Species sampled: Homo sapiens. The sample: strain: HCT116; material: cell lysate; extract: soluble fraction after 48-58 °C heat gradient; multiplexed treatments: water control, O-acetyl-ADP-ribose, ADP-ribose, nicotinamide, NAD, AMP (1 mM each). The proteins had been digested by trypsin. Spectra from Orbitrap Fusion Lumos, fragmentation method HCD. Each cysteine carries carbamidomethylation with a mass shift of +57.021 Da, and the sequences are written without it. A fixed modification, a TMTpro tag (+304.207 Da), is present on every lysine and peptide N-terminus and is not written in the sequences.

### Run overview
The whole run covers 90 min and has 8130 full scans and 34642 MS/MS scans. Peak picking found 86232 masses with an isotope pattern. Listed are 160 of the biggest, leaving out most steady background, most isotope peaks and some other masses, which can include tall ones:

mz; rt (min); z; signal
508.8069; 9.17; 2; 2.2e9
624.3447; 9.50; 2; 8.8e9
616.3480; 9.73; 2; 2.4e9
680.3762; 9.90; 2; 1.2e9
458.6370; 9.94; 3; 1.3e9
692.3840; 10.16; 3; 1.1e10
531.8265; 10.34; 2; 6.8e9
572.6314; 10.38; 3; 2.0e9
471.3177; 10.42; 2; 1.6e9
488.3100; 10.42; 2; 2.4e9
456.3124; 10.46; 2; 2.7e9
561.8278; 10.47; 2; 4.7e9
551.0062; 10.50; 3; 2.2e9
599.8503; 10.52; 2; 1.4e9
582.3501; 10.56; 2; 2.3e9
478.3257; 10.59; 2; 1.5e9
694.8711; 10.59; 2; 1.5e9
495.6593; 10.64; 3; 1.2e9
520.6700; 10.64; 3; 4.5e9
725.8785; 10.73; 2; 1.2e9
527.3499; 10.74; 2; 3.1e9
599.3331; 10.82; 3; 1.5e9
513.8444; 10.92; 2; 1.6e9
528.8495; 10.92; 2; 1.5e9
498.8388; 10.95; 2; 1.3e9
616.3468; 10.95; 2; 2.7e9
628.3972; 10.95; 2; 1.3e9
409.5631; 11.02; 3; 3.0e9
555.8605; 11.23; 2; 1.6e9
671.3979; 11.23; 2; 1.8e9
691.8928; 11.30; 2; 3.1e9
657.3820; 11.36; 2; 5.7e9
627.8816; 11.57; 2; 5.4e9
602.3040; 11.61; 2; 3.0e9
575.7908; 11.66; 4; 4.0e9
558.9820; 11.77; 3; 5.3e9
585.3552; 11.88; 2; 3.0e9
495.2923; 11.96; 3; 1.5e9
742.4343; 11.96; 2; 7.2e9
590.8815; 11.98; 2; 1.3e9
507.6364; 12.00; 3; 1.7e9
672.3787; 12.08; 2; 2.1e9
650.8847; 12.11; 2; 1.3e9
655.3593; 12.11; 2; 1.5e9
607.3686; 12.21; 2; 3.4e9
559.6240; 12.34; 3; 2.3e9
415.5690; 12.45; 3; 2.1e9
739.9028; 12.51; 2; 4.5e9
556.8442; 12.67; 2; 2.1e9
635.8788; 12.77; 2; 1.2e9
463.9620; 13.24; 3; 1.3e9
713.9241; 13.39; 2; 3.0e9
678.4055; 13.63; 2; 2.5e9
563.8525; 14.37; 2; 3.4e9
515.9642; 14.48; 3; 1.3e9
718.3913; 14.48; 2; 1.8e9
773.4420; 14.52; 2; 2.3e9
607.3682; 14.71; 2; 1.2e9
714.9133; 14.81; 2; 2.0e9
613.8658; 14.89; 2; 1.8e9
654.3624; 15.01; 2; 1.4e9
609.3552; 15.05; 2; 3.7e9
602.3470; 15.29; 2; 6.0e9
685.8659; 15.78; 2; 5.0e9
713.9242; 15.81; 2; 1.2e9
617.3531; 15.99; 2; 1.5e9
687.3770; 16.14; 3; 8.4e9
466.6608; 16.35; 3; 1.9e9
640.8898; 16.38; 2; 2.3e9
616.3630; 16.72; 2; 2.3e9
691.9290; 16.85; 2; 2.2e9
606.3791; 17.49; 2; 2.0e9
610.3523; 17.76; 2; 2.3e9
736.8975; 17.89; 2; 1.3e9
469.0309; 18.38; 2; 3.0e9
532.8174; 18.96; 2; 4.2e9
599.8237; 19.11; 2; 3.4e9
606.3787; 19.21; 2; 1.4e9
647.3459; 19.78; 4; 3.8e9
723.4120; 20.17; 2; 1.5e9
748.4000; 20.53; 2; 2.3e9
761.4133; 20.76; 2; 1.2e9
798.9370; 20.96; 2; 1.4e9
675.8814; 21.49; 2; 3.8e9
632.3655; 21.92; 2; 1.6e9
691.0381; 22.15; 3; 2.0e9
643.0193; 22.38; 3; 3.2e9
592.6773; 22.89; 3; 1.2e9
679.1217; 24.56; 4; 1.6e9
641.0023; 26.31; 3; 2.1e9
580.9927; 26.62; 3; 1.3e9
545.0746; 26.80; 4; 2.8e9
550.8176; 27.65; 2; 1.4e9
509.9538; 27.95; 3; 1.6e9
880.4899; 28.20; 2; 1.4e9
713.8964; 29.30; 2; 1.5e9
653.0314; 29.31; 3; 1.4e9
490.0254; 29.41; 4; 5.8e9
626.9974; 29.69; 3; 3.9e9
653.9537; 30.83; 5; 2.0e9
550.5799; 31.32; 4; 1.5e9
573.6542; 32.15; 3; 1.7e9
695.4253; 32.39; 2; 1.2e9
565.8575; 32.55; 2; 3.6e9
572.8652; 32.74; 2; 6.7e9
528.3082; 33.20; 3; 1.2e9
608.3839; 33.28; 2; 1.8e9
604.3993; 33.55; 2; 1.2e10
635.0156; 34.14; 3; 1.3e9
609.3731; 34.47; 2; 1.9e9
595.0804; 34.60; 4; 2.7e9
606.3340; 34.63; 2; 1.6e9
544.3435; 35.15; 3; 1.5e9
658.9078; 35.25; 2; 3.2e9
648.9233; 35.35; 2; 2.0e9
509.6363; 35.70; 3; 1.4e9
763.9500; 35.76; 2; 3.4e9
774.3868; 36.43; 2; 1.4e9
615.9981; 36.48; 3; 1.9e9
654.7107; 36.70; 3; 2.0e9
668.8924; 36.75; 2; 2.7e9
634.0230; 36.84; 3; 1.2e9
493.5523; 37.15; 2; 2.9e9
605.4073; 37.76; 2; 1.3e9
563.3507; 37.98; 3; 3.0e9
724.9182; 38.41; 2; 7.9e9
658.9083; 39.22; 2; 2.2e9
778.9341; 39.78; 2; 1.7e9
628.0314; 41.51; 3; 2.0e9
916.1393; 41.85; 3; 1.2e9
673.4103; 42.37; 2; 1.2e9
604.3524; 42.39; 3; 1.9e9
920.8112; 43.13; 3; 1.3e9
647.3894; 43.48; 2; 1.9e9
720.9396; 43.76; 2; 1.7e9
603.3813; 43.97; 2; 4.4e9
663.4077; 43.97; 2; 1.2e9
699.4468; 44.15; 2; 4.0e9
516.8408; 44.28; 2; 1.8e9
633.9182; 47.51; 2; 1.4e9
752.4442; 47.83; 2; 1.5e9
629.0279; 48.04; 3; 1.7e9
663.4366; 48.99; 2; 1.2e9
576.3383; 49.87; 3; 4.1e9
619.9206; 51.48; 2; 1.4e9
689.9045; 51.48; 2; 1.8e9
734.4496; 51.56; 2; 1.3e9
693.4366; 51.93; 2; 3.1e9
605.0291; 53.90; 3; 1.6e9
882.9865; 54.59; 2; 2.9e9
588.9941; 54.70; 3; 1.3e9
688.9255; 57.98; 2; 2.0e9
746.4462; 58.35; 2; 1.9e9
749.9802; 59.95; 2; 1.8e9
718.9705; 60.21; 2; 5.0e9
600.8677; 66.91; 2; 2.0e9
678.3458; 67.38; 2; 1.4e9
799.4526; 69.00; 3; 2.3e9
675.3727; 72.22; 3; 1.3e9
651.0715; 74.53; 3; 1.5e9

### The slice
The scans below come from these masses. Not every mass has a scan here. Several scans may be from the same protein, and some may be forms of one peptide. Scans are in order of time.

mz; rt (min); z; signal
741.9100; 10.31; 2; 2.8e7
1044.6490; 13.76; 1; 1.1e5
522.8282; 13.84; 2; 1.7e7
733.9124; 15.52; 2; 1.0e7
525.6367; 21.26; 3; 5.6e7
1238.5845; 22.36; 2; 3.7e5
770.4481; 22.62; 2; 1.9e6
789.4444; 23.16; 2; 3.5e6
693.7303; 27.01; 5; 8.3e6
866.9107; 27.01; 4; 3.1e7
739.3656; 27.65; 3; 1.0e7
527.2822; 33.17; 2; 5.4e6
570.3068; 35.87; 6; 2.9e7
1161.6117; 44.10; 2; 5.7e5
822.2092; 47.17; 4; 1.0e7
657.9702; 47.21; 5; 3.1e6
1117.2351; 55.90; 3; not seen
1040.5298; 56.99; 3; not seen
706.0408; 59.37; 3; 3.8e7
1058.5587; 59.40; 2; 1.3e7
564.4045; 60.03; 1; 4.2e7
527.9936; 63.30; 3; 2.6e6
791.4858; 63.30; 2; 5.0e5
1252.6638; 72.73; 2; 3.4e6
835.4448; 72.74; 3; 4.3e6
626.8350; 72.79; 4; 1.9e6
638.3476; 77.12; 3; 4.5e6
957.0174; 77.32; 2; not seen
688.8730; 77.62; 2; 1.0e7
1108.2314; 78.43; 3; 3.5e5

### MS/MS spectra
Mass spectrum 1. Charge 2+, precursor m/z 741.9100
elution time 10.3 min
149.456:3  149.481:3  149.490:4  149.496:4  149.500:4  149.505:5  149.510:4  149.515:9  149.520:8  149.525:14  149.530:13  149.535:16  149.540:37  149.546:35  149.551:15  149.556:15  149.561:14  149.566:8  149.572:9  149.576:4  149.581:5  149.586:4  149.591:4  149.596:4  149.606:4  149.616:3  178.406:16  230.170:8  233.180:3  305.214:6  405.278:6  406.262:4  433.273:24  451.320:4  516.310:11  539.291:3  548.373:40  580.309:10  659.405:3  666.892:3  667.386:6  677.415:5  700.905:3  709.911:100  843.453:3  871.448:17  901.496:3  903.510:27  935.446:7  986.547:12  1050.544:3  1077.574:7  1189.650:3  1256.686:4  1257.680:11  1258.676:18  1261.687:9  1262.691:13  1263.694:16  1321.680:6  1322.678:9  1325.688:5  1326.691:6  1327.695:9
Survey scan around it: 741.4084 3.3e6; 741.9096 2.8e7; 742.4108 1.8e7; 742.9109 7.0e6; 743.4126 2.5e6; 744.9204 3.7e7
Fragment ions: y1 +K 451.320, y2 +P 548.373, y3 +E 677.415, y5 +PE 903.510, y6 +M[Oxidation] 1050.544, b1 +Q 433.273, b2 +M[Oxidation] 580.309, b5 +PEE 935.446, y3-H2O 659.405, y6-CH4SO 986.547, b2-CH4SO 516.310, b5-CH4SO 871.448, a1 405.278, precursor-CH4SO^2+ 709.911, whole tag 305.214
Proposed peptides:
  QM[Oxidation]PEEPK, probability 0.99

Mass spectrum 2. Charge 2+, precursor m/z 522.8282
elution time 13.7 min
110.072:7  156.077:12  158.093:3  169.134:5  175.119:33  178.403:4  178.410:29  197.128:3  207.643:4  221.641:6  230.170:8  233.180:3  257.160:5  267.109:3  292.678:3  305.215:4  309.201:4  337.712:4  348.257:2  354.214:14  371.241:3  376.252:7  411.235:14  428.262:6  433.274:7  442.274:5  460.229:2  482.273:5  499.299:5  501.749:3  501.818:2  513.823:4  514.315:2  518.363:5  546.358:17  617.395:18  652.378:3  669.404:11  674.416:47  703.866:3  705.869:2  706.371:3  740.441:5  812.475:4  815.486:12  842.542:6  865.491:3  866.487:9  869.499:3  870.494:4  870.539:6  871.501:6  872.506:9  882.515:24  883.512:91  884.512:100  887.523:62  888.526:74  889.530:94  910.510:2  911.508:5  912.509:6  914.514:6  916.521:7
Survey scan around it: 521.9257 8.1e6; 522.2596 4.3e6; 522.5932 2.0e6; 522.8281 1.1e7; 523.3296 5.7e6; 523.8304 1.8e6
Fragment ions: y1 +R 175.119, y3 +PV 371.241, y4 +G 428.262, y5 +A 499.299, y7 +GL 669.404, b1 +A 376.252, b2 +G 433.274, b3 +L 546.358, b4 +A 617.395, b5 +G 674.416, b7 +PV 870.539, y1-NH3 158.093, y2-NH3 257.160, y3-NH3 354.214, y4-NH3 411.235, y5-NH3 482.273, y7-NH3 652.378, a1 348.257, a3 518.363, a7 842.542, precursor-H2O^2+ 513.823, precursor-NH3^2+ 514.315, whole tag 305.215
Proposed peptides:
  AGLAGPVR, probability 0.99

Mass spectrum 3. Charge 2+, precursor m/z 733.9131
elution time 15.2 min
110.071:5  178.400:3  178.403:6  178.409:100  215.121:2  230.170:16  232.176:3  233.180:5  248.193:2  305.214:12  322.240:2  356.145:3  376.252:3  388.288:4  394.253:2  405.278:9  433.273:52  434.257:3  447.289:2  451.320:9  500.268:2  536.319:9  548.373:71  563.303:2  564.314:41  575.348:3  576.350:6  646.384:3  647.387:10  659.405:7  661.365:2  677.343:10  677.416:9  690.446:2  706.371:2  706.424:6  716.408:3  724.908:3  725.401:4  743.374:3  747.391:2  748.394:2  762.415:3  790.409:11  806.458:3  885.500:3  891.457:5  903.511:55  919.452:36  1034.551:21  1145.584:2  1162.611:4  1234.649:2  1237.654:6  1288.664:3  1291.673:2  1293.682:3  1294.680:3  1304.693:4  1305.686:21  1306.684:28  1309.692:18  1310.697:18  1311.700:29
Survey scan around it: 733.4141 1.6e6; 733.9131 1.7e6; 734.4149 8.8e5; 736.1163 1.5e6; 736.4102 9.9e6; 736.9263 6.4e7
Against scan 1, the neutral mass is about 15.99 Da lighter. Recurring here: that scan's b1, y1, y2, y3 and y5. Moved by the same mass: that scan's b2 to 564.314, b5 to 919.452, y6 to 1034.551.
Fragment ions: y1 +K 451.320, y2 +P 548.373, y3 +E 677.416, y4 +E 806.458, y5 +P 903.511, y6 +M 1034.551, b1 +Q 433.273, b2 +M 564.314, b3 +P 661.365, b4 +E 790.409, b5 +E 919.452, y3-H2O 659.405, y5-H2O 885.500, a1 405.278, a2 536.319, a4 762.415, a5 891.457, precursor-H2O^2+ 724.908, precursor-NH3^2+ 725.401, int. PEE 356.145, whole tag 305.214
Proposed peptides:
  QMPEEPK, probability 0.99

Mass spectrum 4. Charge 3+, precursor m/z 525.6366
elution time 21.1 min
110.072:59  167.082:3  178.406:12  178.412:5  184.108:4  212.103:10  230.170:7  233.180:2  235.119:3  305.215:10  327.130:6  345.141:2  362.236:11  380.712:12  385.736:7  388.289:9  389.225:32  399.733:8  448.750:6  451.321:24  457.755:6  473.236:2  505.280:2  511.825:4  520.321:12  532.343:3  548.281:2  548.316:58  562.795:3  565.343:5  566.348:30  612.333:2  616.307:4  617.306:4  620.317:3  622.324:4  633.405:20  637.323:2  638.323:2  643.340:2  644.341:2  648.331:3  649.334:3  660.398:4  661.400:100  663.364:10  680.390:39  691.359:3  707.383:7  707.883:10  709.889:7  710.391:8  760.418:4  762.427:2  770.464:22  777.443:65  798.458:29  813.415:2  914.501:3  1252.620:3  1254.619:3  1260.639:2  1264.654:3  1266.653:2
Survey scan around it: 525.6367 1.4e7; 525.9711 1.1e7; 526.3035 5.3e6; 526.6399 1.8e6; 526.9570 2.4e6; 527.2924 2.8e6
Fragment ions: y1 +K 451.321, y2 +D 566.348, y3 +N 680.390, y4 +P 777.443, y4^2+ 389.225, y5 +H 914.501, y5^2+ 457.755, b1 +G 362.236, b2 +W 548.316, b3 +L 661.400, b4 +H 798.458, b4^2+ 399.733, b6^2+ +PN 505.280, b7^2+ +D 562.795, y3-NH3 663.364, y4-NH3 760.418, y4-NH3^2+ 380.712, y5-H2O^2+ 448.750, a2 520.321, a3 633.405, a4 770.464, int. PN-CO 184.108, int. PN 212.103, int. HP 235.119, int. PND 327.130, H immonium 110.072, whole tag 305.215
Proposed peptides:
  GWLHPNDK, probability 0.99

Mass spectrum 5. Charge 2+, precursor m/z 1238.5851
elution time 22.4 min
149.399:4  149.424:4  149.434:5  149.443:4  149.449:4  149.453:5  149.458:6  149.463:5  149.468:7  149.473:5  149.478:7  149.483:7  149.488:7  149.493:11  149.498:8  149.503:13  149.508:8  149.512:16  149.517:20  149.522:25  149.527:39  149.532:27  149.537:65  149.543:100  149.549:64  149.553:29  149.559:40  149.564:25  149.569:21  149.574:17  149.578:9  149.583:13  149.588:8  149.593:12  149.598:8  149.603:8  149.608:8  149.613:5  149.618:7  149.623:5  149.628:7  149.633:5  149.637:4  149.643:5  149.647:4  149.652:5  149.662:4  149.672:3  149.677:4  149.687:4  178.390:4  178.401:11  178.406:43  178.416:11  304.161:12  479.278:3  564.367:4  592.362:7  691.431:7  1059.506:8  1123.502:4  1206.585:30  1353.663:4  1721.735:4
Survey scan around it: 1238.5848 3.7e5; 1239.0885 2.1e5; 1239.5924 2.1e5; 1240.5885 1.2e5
Fragment ions: y2 +ER 304.161, y10 1123.502, b2 +SS 479.278, b3 +I 592.362, b4 +V 691.431, b10 1353.663, y10-CH4SO 1059.506, y16-CH4SO 1721.735, a3 564.367, precursor-CH4SO^2+ 1206.585
Proposed peptides:
  SSIVSNCSVDSM[Oxidation]SAALQDER, probability 0.90

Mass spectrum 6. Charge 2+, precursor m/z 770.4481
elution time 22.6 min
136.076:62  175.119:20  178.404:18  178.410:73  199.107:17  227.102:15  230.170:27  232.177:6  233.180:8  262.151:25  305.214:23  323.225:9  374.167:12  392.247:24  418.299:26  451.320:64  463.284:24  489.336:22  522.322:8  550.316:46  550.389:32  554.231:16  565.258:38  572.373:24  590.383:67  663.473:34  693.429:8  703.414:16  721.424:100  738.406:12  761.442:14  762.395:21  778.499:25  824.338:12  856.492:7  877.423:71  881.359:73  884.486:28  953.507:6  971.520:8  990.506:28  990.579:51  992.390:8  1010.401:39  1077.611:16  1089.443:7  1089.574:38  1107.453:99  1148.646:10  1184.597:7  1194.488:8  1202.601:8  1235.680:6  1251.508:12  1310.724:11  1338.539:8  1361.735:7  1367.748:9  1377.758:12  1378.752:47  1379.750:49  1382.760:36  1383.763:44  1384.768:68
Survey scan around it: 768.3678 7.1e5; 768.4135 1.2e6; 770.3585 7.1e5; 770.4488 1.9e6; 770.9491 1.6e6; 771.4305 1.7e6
Fragment ions: y1 +K 451.320, y2 +V 550.389, y3 +I 663.473, y4 +D 778.499, y6 +PD 990.579, y7 +S 1077.611, y8 +A 1148.646, b1 +S 392.247, b2 +A 463.284, b3 +S 550.316, b5 +PD 762.395, b6 +D 877.423, b7 +I 990.506, b8 +V 1089.574, a3 522.322, precursor-H2O^2+ 761.442, whole tag 305.214
Proposed peptides:
  SASPDDIVK, probability 0.99

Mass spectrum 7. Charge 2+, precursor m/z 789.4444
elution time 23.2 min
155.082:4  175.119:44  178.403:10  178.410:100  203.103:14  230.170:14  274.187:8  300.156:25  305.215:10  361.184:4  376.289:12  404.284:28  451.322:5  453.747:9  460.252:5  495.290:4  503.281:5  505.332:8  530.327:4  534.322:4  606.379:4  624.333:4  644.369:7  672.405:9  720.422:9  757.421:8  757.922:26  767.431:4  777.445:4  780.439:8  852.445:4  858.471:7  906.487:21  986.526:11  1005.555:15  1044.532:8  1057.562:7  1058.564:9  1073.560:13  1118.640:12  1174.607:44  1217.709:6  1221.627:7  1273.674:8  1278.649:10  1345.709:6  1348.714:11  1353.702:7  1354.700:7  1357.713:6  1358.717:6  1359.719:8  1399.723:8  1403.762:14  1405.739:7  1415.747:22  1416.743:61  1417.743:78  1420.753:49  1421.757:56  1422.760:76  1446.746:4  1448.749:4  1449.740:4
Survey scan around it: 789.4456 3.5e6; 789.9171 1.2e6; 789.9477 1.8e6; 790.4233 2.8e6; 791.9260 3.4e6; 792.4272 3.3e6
Fragment ions: y1 +R 175.119, y3 +AD 361.184, y4 +V 460.252, y6 +VL 672.405, y8 +GE 858.471, y9 +Q 986.526, y10 +S 1073.560, y11 +T 1174.607, b1 +V 404.284, b2 +T 505.332, b4 +SQ 720.422, b5 +G 777.445, b6 +E 906.487, b7 +V 1005.555, b8 +L 1118.640, b9 +V 1217.709, b11 +AD 1403.762, a1 376.289, precursor-H2O^2+ 780.439, whole tag 305.215
Proposed peptides:
  VTSQGEVLVADR, probability 0.99

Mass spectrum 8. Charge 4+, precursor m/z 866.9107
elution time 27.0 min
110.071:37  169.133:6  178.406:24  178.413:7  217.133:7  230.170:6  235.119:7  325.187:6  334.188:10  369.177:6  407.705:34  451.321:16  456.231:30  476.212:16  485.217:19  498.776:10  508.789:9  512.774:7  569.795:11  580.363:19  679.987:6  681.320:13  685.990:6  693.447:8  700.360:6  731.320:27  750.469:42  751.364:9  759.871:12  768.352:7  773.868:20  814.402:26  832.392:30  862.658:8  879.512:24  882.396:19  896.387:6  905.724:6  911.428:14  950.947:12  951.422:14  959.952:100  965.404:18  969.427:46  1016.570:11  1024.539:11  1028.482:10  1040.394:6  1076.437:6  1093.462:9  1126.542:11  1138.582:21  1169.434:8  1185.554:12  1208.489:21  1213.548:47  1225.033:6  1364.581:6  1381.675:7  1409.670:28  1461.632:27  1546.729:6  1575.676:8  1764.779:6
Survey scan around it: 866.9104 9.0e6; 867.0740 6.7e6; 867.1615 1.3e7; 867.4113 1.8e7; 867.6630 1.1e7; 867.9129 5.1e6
Fragment ions: y1 +K 451.321, y2 +E 580.363, y3 +L 693.447, y4 +G 750.469, y5 +E 879.512, y6 +H 1016.570, y6^2+ 508.789, y11^2+ 832.392, y13^2+ +GT 911.428, y14^2+ +P 959.952, y15^2+ +H 1028.482, y15^3+ 685.990, y17^2+ +PV 1126.542, y17^3+ 751.364, b3 +SCE 681.320, b4 +S 768.352, b5 +N 882.396, b6 +S 969.427, b8 +PF 1213.548, b10 +PV 1409.670, b11 +H 1546.729, b11^2+ 773.868, b19^2+ 1225.033, b21^3+ +HE 905.724, y14-H2O^2+ 950.947, b6-H2O 951.422, a8 1185.554, a10 1381.675, precursor-NH3^4+ 862.658, int. HP 235.119, int. PVH 334.188, H immonium 110.071
Proposed peptides:
  SCESNSPFPVHPGTPECCTHEGLEK, probability 0.99

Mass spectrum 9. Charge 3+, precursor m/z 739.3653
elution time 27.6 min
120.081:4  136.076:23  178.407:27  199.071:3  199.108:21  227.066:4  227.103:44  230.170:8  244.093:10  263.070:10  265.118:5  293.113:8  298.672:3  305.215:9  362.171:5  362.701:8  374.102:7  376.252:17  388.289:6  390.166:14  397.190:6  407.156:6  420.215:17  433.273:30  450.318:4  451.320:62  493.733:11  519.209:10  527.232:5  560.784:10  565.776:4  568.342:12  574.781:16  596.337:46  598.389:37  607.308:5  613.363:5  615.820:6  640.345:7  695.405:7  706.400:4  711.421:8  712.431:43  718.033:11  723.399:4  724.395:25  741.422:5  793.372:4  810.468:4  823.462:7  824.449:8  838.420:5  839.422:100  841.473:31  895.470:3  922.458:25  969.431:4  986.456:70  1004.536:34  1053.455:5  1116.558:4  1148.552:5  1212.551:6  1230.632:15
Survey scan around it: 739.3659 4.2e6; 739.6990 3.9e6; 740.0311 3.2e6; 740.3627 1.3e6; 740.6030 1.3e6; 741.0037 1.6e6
Fragment ions: y1 +K 451.320, y2 +F 598.389, y3 +N 712.431, y4 +E 841.473, y5 +Y 1004.536, y7 +PE 1230.632, y7^2+ 615.820, b1 +A 376.252, b2 +G 433.273, b3 +Y 596.337, b4 +Q 724.395, b5 +D 839.422, b6 +M[Oxidation] 986.456, b8 +PE 1212.551, y3-NH3 695.405, y4-H2O 823.462, y4-NH3 824.449, y6-NH3 1116.558, y7-NH3^2+ 607.308, b6-CH4SO 922.458, b6-NH3 969.431, b8-CH4SO 1148.552, a3 568.342, precursor-CH4SO^3+ 718.033, int. PE-CO 199.108, int. PE 227.103, int. QD 244.093, int. DM[Oxidation] 263.070, int. EY-CO 265.118, int. EY 293.113, int. PEY 390.166, int. YQD 407.156, int. PEYE 519.209, F immonium 120.081, Y immonium 136.076, whole tag 305.215
Proposed peptides:
  AGYQDM[Oxidation]PEYENFK, probability 0.99

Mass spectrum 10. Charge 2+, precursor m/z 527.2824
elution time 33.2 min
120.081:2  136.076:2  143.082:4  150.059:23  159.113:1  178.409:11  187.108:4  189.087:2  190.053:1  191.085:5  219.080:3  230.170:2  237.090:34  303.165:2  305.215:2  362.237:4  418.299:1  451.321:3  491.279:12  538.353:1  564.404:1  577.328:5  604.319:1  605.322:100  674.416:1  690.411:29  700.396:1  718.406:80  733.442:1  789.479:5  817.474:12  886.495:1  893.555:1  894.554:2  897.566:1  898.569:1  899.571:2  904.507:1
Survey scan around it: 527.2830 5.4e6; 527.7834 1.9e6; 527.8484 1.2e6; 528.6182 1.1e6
Fragment ions: y1 +M 150.059, y2 +S 237.090, b1 +G 362.237, b2 +E 491.279, b3 +N 605.322, b4 +L 718.406, b5 +V 817.474, b6 +S 904.507, y2-H2O 219.080, b4-H2O 700.396, b6-H2O 886.495, a3 577.328, a4 690.411, a5 789.479, int. VS-CO 159.113, int. VS 187.108, whole tag 305.215
Proposed peptides:
  GENLVSM, probability 0.99

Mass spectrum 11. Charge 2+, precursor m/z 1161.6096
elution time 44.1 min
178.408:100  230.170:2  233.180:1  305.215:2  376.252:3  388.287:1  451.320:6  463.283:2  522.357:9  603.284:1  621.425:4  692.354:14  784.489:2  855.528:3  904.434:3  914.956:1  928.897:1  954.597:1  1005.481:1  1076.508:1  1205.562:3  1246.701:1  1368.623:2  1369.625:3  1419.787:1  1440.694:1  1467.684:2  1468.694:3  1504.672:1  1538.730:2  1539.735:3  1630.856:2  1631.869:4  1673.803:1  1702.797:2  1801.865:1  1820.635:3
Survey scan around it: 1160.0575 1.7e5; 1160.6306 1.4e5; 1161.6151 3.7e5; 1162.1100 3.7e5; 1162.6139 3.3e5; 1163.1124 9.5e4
Fragment ions: y1 +K 451.320, y2 +A 522.357, y3 +V 621.425, y4 +Y 784.489, y5 +A 855.528, y6 +V 954.597, y8 +EY 1246.701, y12 1630.856, b1 +A 376.252, b2 +S 463.283, b5 +GGD 692.354, b7 +PD 904.434, b8 +T 1005.481, b9 +A 1076.508, b10 +E 1205.562, b11 +Y 1368.623, b12 +V 1467.684, b13 +A 1538.730, whole tag 305.215, b11 isotope 1369.625, b12 isotope 1468.694, b13 isotope 1539.735
Proposed peptides:
  ASGGDPDTAEYVAYVAK, probability 0.99

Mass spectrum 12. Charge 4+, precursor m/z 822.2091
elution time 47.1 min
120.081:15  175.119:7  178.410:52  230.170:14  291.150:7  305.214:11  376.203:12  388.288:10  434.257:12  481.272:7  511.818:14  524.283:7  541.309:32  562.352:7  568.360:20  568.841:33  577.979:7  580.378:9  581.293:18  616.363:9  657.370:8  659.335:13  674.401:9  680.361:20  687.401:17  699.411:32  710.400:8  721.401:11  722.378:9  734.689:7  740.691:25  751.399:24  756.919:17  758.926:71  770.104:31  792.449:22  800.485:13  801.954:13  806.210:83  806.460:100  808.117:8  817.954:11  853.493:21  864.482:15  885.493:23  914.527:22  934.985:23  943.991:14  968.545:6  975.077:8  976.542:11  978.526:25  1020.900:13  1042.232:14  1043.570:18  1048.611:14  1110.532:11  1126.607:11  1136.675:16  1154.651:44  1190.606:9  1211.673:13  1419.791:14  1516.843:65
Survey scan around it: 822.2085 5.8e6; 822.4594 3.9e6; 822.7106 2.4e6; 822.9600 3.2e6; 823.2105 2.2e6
Fragment ions: y1 +R 175.119, y5 541.309, y7 +YK 1136.675, y7^2+ 568.841, y10 +PAD 1419.791, y10^2+ 710.400, y11 +P 1516.843, y11^2+ 758.926, y12^2+ +K 975.077, y13^2+ +F 1048.611, y13^3+ 699.411, y15^2+ +PD 1154.651, y15^3+ 770.104, y16^2+ +N 1211.673, y16^3+ 808.117, b1 +E 434.257, b2 +M[Oxidation] 581.293, b3 +V 680.361, b4 +A 751.399, b5 +L 864.482, b6 +N 978.526, b8 +PD 1190.606, b10^2+ +FK 885.493, y5-NH3 524.283, b3-CH4SO 616.363, b4-CH4SO 687.401, b5-CH4SO 800.485, b6-CH4SO 914.527, b8-CH4SO 1126.607, precursor-CH4SO^4+ 806.210, precursor-NH3^4+ 817.954, int. FK 580.378, int. PPADYK 976.542, F immonium 120.081, whole tag 305.214, precursor-CH4SO^4+ isotope 806.460
Proposed peptides:
  EM[Oxidation]VALNPDFKPPADYKPPATR, probability 0.99

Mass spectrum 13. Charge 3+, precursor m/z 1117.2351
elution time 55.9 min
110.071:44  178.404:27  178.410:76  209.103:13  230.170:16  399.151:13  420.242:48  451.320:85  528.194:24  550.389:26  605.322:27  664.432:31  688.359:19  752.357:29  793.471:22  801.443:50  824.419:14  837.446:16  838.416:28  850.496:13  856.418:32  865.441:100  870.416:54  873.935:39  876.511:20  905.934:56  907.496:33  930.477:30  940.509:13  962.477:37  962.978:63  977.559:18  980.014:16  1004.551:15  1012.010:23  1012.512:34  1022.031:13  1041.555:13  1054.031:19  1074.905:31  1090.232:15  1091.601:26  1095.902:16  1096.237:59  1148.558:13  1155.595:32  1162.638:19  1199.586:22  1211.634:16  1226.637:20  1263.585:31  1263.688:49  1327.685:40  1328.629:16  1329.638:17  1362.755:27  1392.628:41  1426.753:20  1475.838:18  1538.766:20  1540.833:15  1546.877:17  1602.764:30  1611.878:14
Fragment ions: y1 +K 451.320, y2 +V 550.389, y3 +N 664.432, y4 +E 793.471, y5 +M[Oxidation] 940.509, y6 +T 1041.555, y7 +N 1155.595, y8 +A 1226.637, y9 +T 1327.685, y10 +V 1426.753, b1 +D 420.242, b3 +GQ 605.322, b4 +M[Oxidation] 752.357, b5 +L 865.441, b8 +PGE 1148.558, b9 +D 1263.585, b10 +E 1392.628, b12 +PL 1602.764, b13^2+ +H 870.416, b14^2+ +A 905.934, b16^2+ +LV 1012.010, y5-CH4SO 876.511, y6-CH4SO 977.559, y7-CH4SO 1091.601, y8-CH4SO 1162.638, y9-CH4SO 1263.688, y10-CH4SO 1362.755, y11-CH4SO 1475.838, y12-CH4SO 1546.877, b4-CH4SO 688.359, b5-CH4SO 801.443, b9-CH4SO 1199.586, b10-CH4SO 1328.629, b12-CH4SO 1538.766, a5 837.446, precursor-CH4SO^3+ 1095.902, int. HA 209.103, int. PGED 399.151, int. PGEDE 528.194, H immonium 110.071, b16^2+ isotope 1012.512, precursor-CH4SO^3+ isotope 1096.237, b10-CH4SO isotope 1329.638
Proposed peptides:
  DGQM[Oxidation]LPGEDEPLHALVTANTM[Oxidation]ENVK, probability 0.99

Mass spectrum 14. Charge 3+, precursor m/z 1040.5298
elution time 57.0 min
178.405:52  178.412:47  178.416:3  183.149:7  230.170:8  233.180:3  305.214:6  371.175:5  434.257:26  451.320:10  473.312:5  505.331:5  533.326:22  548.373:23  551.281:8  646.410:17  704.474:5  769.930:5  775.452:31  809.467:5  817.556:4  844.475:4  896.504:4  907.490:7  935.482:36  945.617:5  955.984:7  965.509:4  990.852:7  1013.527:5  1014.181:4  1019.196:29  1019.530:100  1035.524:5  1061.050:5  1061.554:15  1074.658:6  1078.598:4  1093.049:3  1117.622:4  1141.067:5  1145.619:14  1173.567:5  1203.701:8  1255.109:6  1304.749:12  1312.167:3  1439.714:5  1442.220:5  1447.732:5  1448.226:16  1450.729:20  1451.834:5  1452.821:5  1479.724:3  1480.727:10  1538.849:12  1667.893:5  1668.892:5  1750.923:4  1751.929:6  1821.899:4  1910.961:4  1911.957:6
Fragment ions: y1 +K 451.320, y2 +P 548.373, y3 +R 704.474, y4 +L 817.556, y5 +Q 945.617, y5^2+ 473.312, y6 +E 1074.658, y7 +E 1203.701, y8 +T 1304.749, y10 +SF 1538.849, y10^2+ 769.930, y11 +E 1667.893, y15^2+ 1093.049, b1 +E 434.257, b2 +V 533.326, b3 +L 646.410, b4 +E 775.452, b5 +C 935.482, b7 +PI 1145.619, y12-CH4SO 1750.923, y13-CH4SO 1910.961, y14-H2O^2+ 1035.524, y15-CH4SO^2+ 1061.050, a2 505.331, a5 907.490, a7 1117.622, precursor-CH4SO^3+ 1019.196, int. CPI 371.175, whole tag 305.214, precursor-CH4SO^3+ isotope 1019.530, y11 isotope 1668.892, y12-CH4SO isotope 1751.929, y13-CH4SO isotope 1911.957
Proposed peptides:
  EVLECPICM[Oxidation]ESFTEEQLRPK, probability 0.99

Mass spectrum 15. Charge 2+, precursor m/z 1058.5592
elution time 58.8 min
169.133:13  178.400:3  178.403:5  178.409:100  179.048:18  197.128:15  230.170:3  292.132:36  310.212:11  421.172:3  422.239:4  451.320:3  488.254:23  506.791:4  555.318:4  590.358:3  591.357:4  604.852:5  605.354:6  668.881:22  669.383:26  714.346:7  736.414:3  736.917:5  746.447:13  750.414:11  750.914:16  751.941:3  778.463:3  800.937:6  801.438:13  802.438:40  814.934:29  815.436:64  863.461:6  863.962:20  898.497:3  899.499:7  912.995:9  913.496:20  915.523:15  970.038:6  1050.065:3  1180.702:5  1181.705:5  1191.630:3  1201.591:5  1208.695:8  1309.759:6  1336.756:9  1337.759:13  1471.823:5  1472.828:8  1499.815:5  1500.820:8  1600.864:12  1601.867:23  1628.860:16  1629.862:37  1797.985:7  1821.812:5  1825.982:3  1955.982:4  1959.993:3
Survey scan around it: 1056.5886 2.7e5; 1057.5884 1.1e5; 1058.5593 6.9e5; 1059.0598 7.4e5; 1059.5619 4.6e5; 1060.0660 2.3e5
Fragment ions: y1 +C 179.048, y2 +L 292.132, y4 +PV 488.254, y10 1201.591, b2 +ER 590.358, b4 +PD 802.438, b5 +L 915.523, b7^2+ +PP 555.318, b8 +V 1208.695, b8^2+ 604.852, b9 +Q 1336.756, b9^2+ 668.881, b10 +Y 1499.815, b10^2+ 750.414, b11 +E 1628.860, b11^2+ 814.934, b12^2+ +P 863.461, b13^2+ +V 912.995, b5-NH3 898.497, a8 1180.702, a10 1471.823, a11 1600.864, int. PVL 310.212, int. QYE 421.172, int. PPVQ 422.239, int. PPVQYE 714.346, b8^2+ isotope 605.354, b9^2+ isotope 669.383, b10^2+ isotope 750.914, a8 isotope 1181.705, b9 isotope 1337.759, a10 isotope 1472.828, b10 isotope 1500.820
Proposed peptides:
  ERPDLPPVQYEPVLC, probability 0.98

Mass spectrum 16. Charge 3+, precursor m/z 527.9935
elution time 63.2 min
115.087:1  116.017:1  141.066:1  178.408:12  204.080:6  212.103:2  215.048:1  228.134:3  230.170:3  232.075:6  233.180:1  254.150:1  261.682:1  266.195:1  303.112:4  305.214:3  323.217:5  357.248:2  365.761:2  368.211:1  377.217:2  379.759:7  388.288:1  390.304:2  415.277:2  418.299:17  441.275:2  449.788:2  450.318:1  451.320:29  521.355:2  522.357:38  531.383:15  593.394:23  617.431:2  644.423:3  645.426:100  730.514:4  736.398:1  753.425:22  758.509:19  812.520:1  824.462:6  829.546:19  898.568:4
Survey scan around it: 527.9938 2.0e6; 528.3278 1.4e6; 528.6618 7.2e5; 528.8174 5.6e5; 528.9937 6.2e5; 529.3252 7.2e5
Fragment ions: y1 +K 451.320, y2 +A 522.357, y2^2+ 261.682, y3 +A 593.394, y4 +C 753.425, y4^2+ 377.217, y5 +A 824.462, b1 +L 418.299, b2 +L 531.383, b3 +N 645.426, b4 +I 758.509, b5 +A 829.546, y4-NH3 736.398, b5-NH3 812.520, a1 390.304, a3 617.431, a4 730.514, int. AC-CO 204.080, int. LN 228.134, int. AC 232.075, int. ACA 303.112, whole tag 305.214
Proposed peptides:
  LLNIACAAK, probability 0.99

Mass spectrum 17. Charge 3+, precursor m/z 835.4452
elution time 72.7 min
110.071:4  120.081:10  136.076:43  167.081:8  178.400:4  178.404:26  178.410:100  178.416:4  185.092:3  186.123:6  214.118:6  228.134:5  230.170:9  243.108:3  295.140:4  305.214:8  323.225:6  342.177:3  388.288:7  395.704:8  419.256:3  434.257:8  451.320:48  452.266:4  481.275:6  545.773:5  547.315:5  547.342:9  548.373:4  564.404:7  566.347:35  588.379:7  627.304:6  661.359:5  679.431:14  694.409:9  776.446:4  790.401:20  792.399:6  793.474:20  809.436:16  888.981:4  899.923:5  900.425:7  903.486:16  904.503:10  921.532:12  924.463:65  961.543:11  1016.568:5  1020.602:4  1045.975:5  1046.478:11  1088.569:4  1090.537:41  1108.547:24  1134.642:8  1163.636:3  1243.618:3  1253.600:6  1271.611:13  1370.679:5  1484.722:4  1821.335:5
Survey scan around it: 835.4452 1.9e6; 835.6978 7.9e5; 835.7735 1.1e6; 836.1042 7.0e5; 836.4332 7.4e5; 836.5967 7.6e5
Fragment ions: y1 +K 451.320, y2 +D 566.347, y3 +L 679.431, y4 +N 793.474, y5 +Q 921.532, y6 +V 1020.602, y7 +N 1134.642, b1 +E 434.257, b2 +L 547.342, b3 +F 694.409, b4 +D 809.436, b5 +D 924.463, b7 +PS 1108.547, b8 +Y 1271.611, b9 +V 1370.679, b10 +N 1484.722, y4-NH3 776.446, y5-NH3 904.503, y5-H2O^2+ 452.266, b7-H2O 1090.537, b8-H2O 1253.600, a8 1243.618, int. PS-H2O 167.081, int. PS 185.092, int. VN-CO 186.123, int. VN 214.118, int. VQ 228.134, int. QN 243.108, int. NVQ 342.177, F immonium 120.081, Y immonium 136.076, whole tag 305.214
Proposed peptides:
  ELFDDPSYVNVQNLDK, probability 0.99

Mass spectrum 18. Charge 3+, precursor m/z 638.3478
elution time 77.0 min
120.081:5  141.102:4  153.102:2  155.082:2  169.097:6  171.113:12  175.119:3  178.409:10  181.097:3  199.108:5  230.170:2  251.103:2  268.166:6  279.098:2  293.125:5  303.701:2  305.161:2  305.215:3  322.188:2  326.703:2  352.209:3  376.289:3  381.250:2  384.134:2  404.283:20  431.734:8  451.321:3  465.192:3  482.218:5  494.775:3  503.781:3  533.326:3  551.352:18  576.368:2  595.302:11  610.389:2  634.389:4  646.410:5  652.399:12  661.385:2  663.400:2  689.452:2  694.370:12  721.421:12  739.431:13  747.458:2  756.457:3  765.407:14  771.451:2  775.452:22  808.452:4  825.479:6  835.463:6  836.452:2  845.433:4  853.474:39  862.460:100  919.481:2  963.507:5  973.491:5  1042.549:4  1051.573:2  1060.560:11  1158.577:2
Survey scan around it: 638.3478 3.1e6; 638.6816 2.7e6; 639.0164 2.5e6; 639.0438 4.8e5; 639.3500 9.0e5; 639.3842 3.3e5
Fragment ions: y1 +R 175.119, y2 +F 322.188, y3 +C 482.218, y4 +L 595.302, y5 +V 694.370, y6 +A 765.407, y7 +P 862.460, y7^2+ 431.734, y8 +T 963.507, y9 +P 1060.560, b1 +V 404.283, b2 +F 551.352, b3 +T 652.399, b4 +S 739.431, b5 +N 853.474, b7 +PT 1051.573, y2-NH3 305.161, y3-NH3 465.192, y7-NH3 845.433, y9-H2O 1042.549, b3-H2O 634.389, b4-H2O 721.421, b5-H2O 835.463, b5-NH3 836.452, a1 376.289, a5 825.479, int. PA-CO 141.102, int. PA 169.097, int. AV 171.113, int. PT-H2O 181.097, int. PT 199.108, int. PAV 268.166, int. PAVL 381.250, F immonium 120.081, whole tag 305.215
Proposed peptides:
  VFTSNPTPAVLCFR, probability 0.99

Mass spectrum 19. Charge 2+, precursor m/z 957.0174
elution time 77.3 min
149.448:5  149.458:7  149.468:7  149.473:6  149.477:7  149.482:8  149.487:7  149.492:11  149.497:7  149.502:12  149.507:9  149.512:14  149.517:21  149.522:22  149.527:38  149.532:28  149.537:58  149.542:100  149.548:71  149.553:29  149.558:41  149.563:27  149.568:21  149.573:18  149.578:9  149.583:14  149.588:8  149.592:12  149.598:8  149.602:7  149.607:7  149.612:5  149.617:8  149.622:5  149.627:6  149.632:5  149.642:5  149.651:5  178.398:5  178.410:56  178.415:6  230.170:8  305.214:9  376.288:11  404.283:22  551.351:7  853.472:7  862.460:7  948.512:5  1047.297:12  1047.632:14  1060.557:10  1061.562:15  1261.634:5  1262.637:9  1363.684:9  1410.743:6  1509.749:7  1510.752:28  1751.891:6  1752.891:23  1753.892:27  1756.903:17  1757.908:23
Same neutral mass as scan 18, in a different charge state and at about the same time. Recurring here: that scan's b1, b2, b5, y7 and y9.
Fragment ions: y7 862.460, y9 +PT 1060.557, y11 +SN 1261.634, y13 +FT 1509.749, b1 +V 404.283, b2 +F 551.351, b5 +TSN 853.472, a1 376.288, whole tag 305.214
Proposed peptides:
  VFTSNPTPAVLCFR, probability 0.90

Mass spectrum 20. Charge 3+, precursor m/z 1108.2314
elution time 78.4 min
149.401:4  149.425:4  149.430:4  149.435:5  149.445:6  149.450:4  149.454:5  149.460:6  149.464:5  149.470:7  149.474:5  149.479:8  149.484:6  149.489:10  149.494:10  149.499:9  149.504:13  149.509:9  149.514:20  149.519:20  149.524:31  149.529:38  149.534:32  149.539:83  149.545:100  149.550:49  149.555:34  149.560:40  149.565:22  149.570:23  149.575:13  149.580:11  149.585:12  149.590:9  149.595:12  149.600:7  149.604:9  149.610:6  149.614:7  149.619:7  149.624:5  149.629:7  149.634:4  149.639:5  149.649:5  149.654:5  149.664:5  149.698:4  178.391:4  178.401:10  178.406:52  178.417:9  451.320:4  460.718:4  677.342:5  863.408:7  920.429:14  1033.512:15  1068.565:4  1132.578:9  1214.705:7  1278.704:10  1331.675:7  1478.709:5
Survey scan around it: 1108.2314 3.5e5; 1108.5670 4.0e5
Fragment ions: y1 +K 451.320, y6 1068.565, y8 +PL 1278.704, b4 677.342, b6 +GE 863.408, b7 +G 920.429, b8 +I 1033.512, b9 +V 1132.578, b12 +GAA 1331.675, b13 +M[Oxidation] 1478.709, y8-CH4SO 1214.705
Proposed peptides:
  AADDGEGIVGAAM[Oxidation]PDSGPLPLLQDM[Oxidation]NK, probability 0.90

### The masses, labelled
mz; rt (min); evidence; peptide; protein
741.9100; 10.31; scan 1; QM[Oxidation]PEEPK; SEC23IP
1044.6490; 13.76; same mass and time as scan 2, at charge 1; AGLAGPVR; SNRPB (or a close relative)
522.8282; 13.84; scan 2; AGLAGPVR; SNRPB (or a close relative)
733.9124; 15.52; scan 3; QMPEEPK; SEC23IP
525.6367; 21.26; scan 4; GWLHPNDK; SHC1
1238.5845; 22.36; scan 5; SSIVSNCSVDSM[Oxidation]SAALQDER; RAPGEF6
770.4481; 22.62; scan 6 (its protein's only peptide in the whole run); SASPDDIVK; HBS1L (rests on one peptide)
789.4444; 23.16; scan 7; VTSQGEVLVADR; TRIM32
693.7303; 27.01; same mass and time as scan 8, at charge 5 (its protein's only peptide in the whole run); SCESNSPFPVHPGTPECCTHEGLEK; GC of Bos taurus, a contaminant (rests on one peptide)
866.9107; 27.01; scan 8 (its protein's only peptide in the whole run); SCESNSPFPVHPGTPECCTHEGLEK; GC of Bos taurus, a contaminant (rests on one peptide)
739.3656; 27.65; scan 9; AGYQDM[Oxidation]PEYENFK; SEC23B
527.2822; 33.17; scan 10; GENLVSM; SNRPB (or a close relative)
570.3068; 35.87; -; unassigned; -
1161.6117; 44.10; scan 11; ASGGDPDTAEYVAYVAK; SHC1
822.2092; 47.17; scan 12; EM[Oxidation]VALNPDFKPPADYKPPATR; SF1
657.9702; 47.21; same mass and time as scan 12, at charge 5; EM[Oxidation]VALNPDFKPPADYKPPATR; SF1
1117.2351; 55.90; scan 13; DGQM[Oxidation]LPGEDEPLHALVTANTM[Oxidation]ENVK; SF1
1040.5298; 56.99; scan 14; EVLECPICM[Oxidation]ESFTEEQLRPK; TRIM32
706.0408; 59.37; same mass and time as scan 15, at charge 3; ERPDLPPVQYEPVLC; SEC23B
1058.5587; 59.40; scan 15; ERPDLPPVQYEPVLC; SEC23B
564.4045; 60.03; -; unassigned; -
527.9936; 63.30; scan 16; LLNIACAAK; RAPGEF6 (or a close relative)
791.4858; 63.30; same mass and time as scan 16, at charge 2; LLNIACAAK; RAPGEF6 (or a close relative)
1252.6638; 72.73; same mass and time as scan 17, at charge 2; ELFDDPSYVNVQNLDK; SHC1
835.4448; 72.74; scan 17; ELFDDPSYVNVQNLDK; SHC1
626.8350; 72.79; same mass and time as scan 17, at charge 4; ELFDDPSYVNVQNLDK; SHC1
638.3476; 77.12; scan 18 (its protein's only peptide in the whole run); VFTSNPTPAVLCFR; FCHO2 (rests on one peptide)
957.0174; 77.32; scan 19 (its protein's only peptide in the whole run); VFTSNPTPAVLCFR; FCHO2 (rests on one peptide)
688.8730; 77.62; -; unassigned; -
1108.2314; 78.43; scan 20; AADDGEGIVGAAM[Oxidation]PDSGPLPLLQDM[Oxidation]NK; SHC1

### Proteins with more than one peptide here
- Scans 2 and 10: 2 peptides of Small nuclear ribonucleoprotein-associated proteins B and B' (SNRPB, P14678). These scans cover residues 74-80 and 125-132 of its 240 residues. Each could also come from a close relative.
- Scans 4, 11, 17 and 20: 4 peptides of SHC-transforming protein 1 (SHC1, P29353). These scans cover residues 87-113, 147-154, 263-279 and 420-435 of its 583 residues.
- Scans 5 and 16: 2 peptides of Rap guanine nucleotide exchange factor 6 (RAPGEF6, Q8TEU7). These scans cover residues 517-525 and 1273-1292 of its 1601 residues. 1 of the peptides could also come from a close relative.
- Scans 7 and 14: 2 peptides of E3 ubiquitin-protein ligase TRIM32 (TRIM32, Q13049). These scans cover residues 16-35 and 379-390 of its 653 residues.
- Scans 9 and 15: 2 peptides of Protein transport protein Sec23B (SEC23B, Q15437). These scans cover residues 47-61 and 672-684 of its 767 residues.
- Scans 12 and 13: 2 peptides of Splicing factor 1 (SF1, Q15637). These scans cover residues 115-135 and 192-216 of its 639 residues.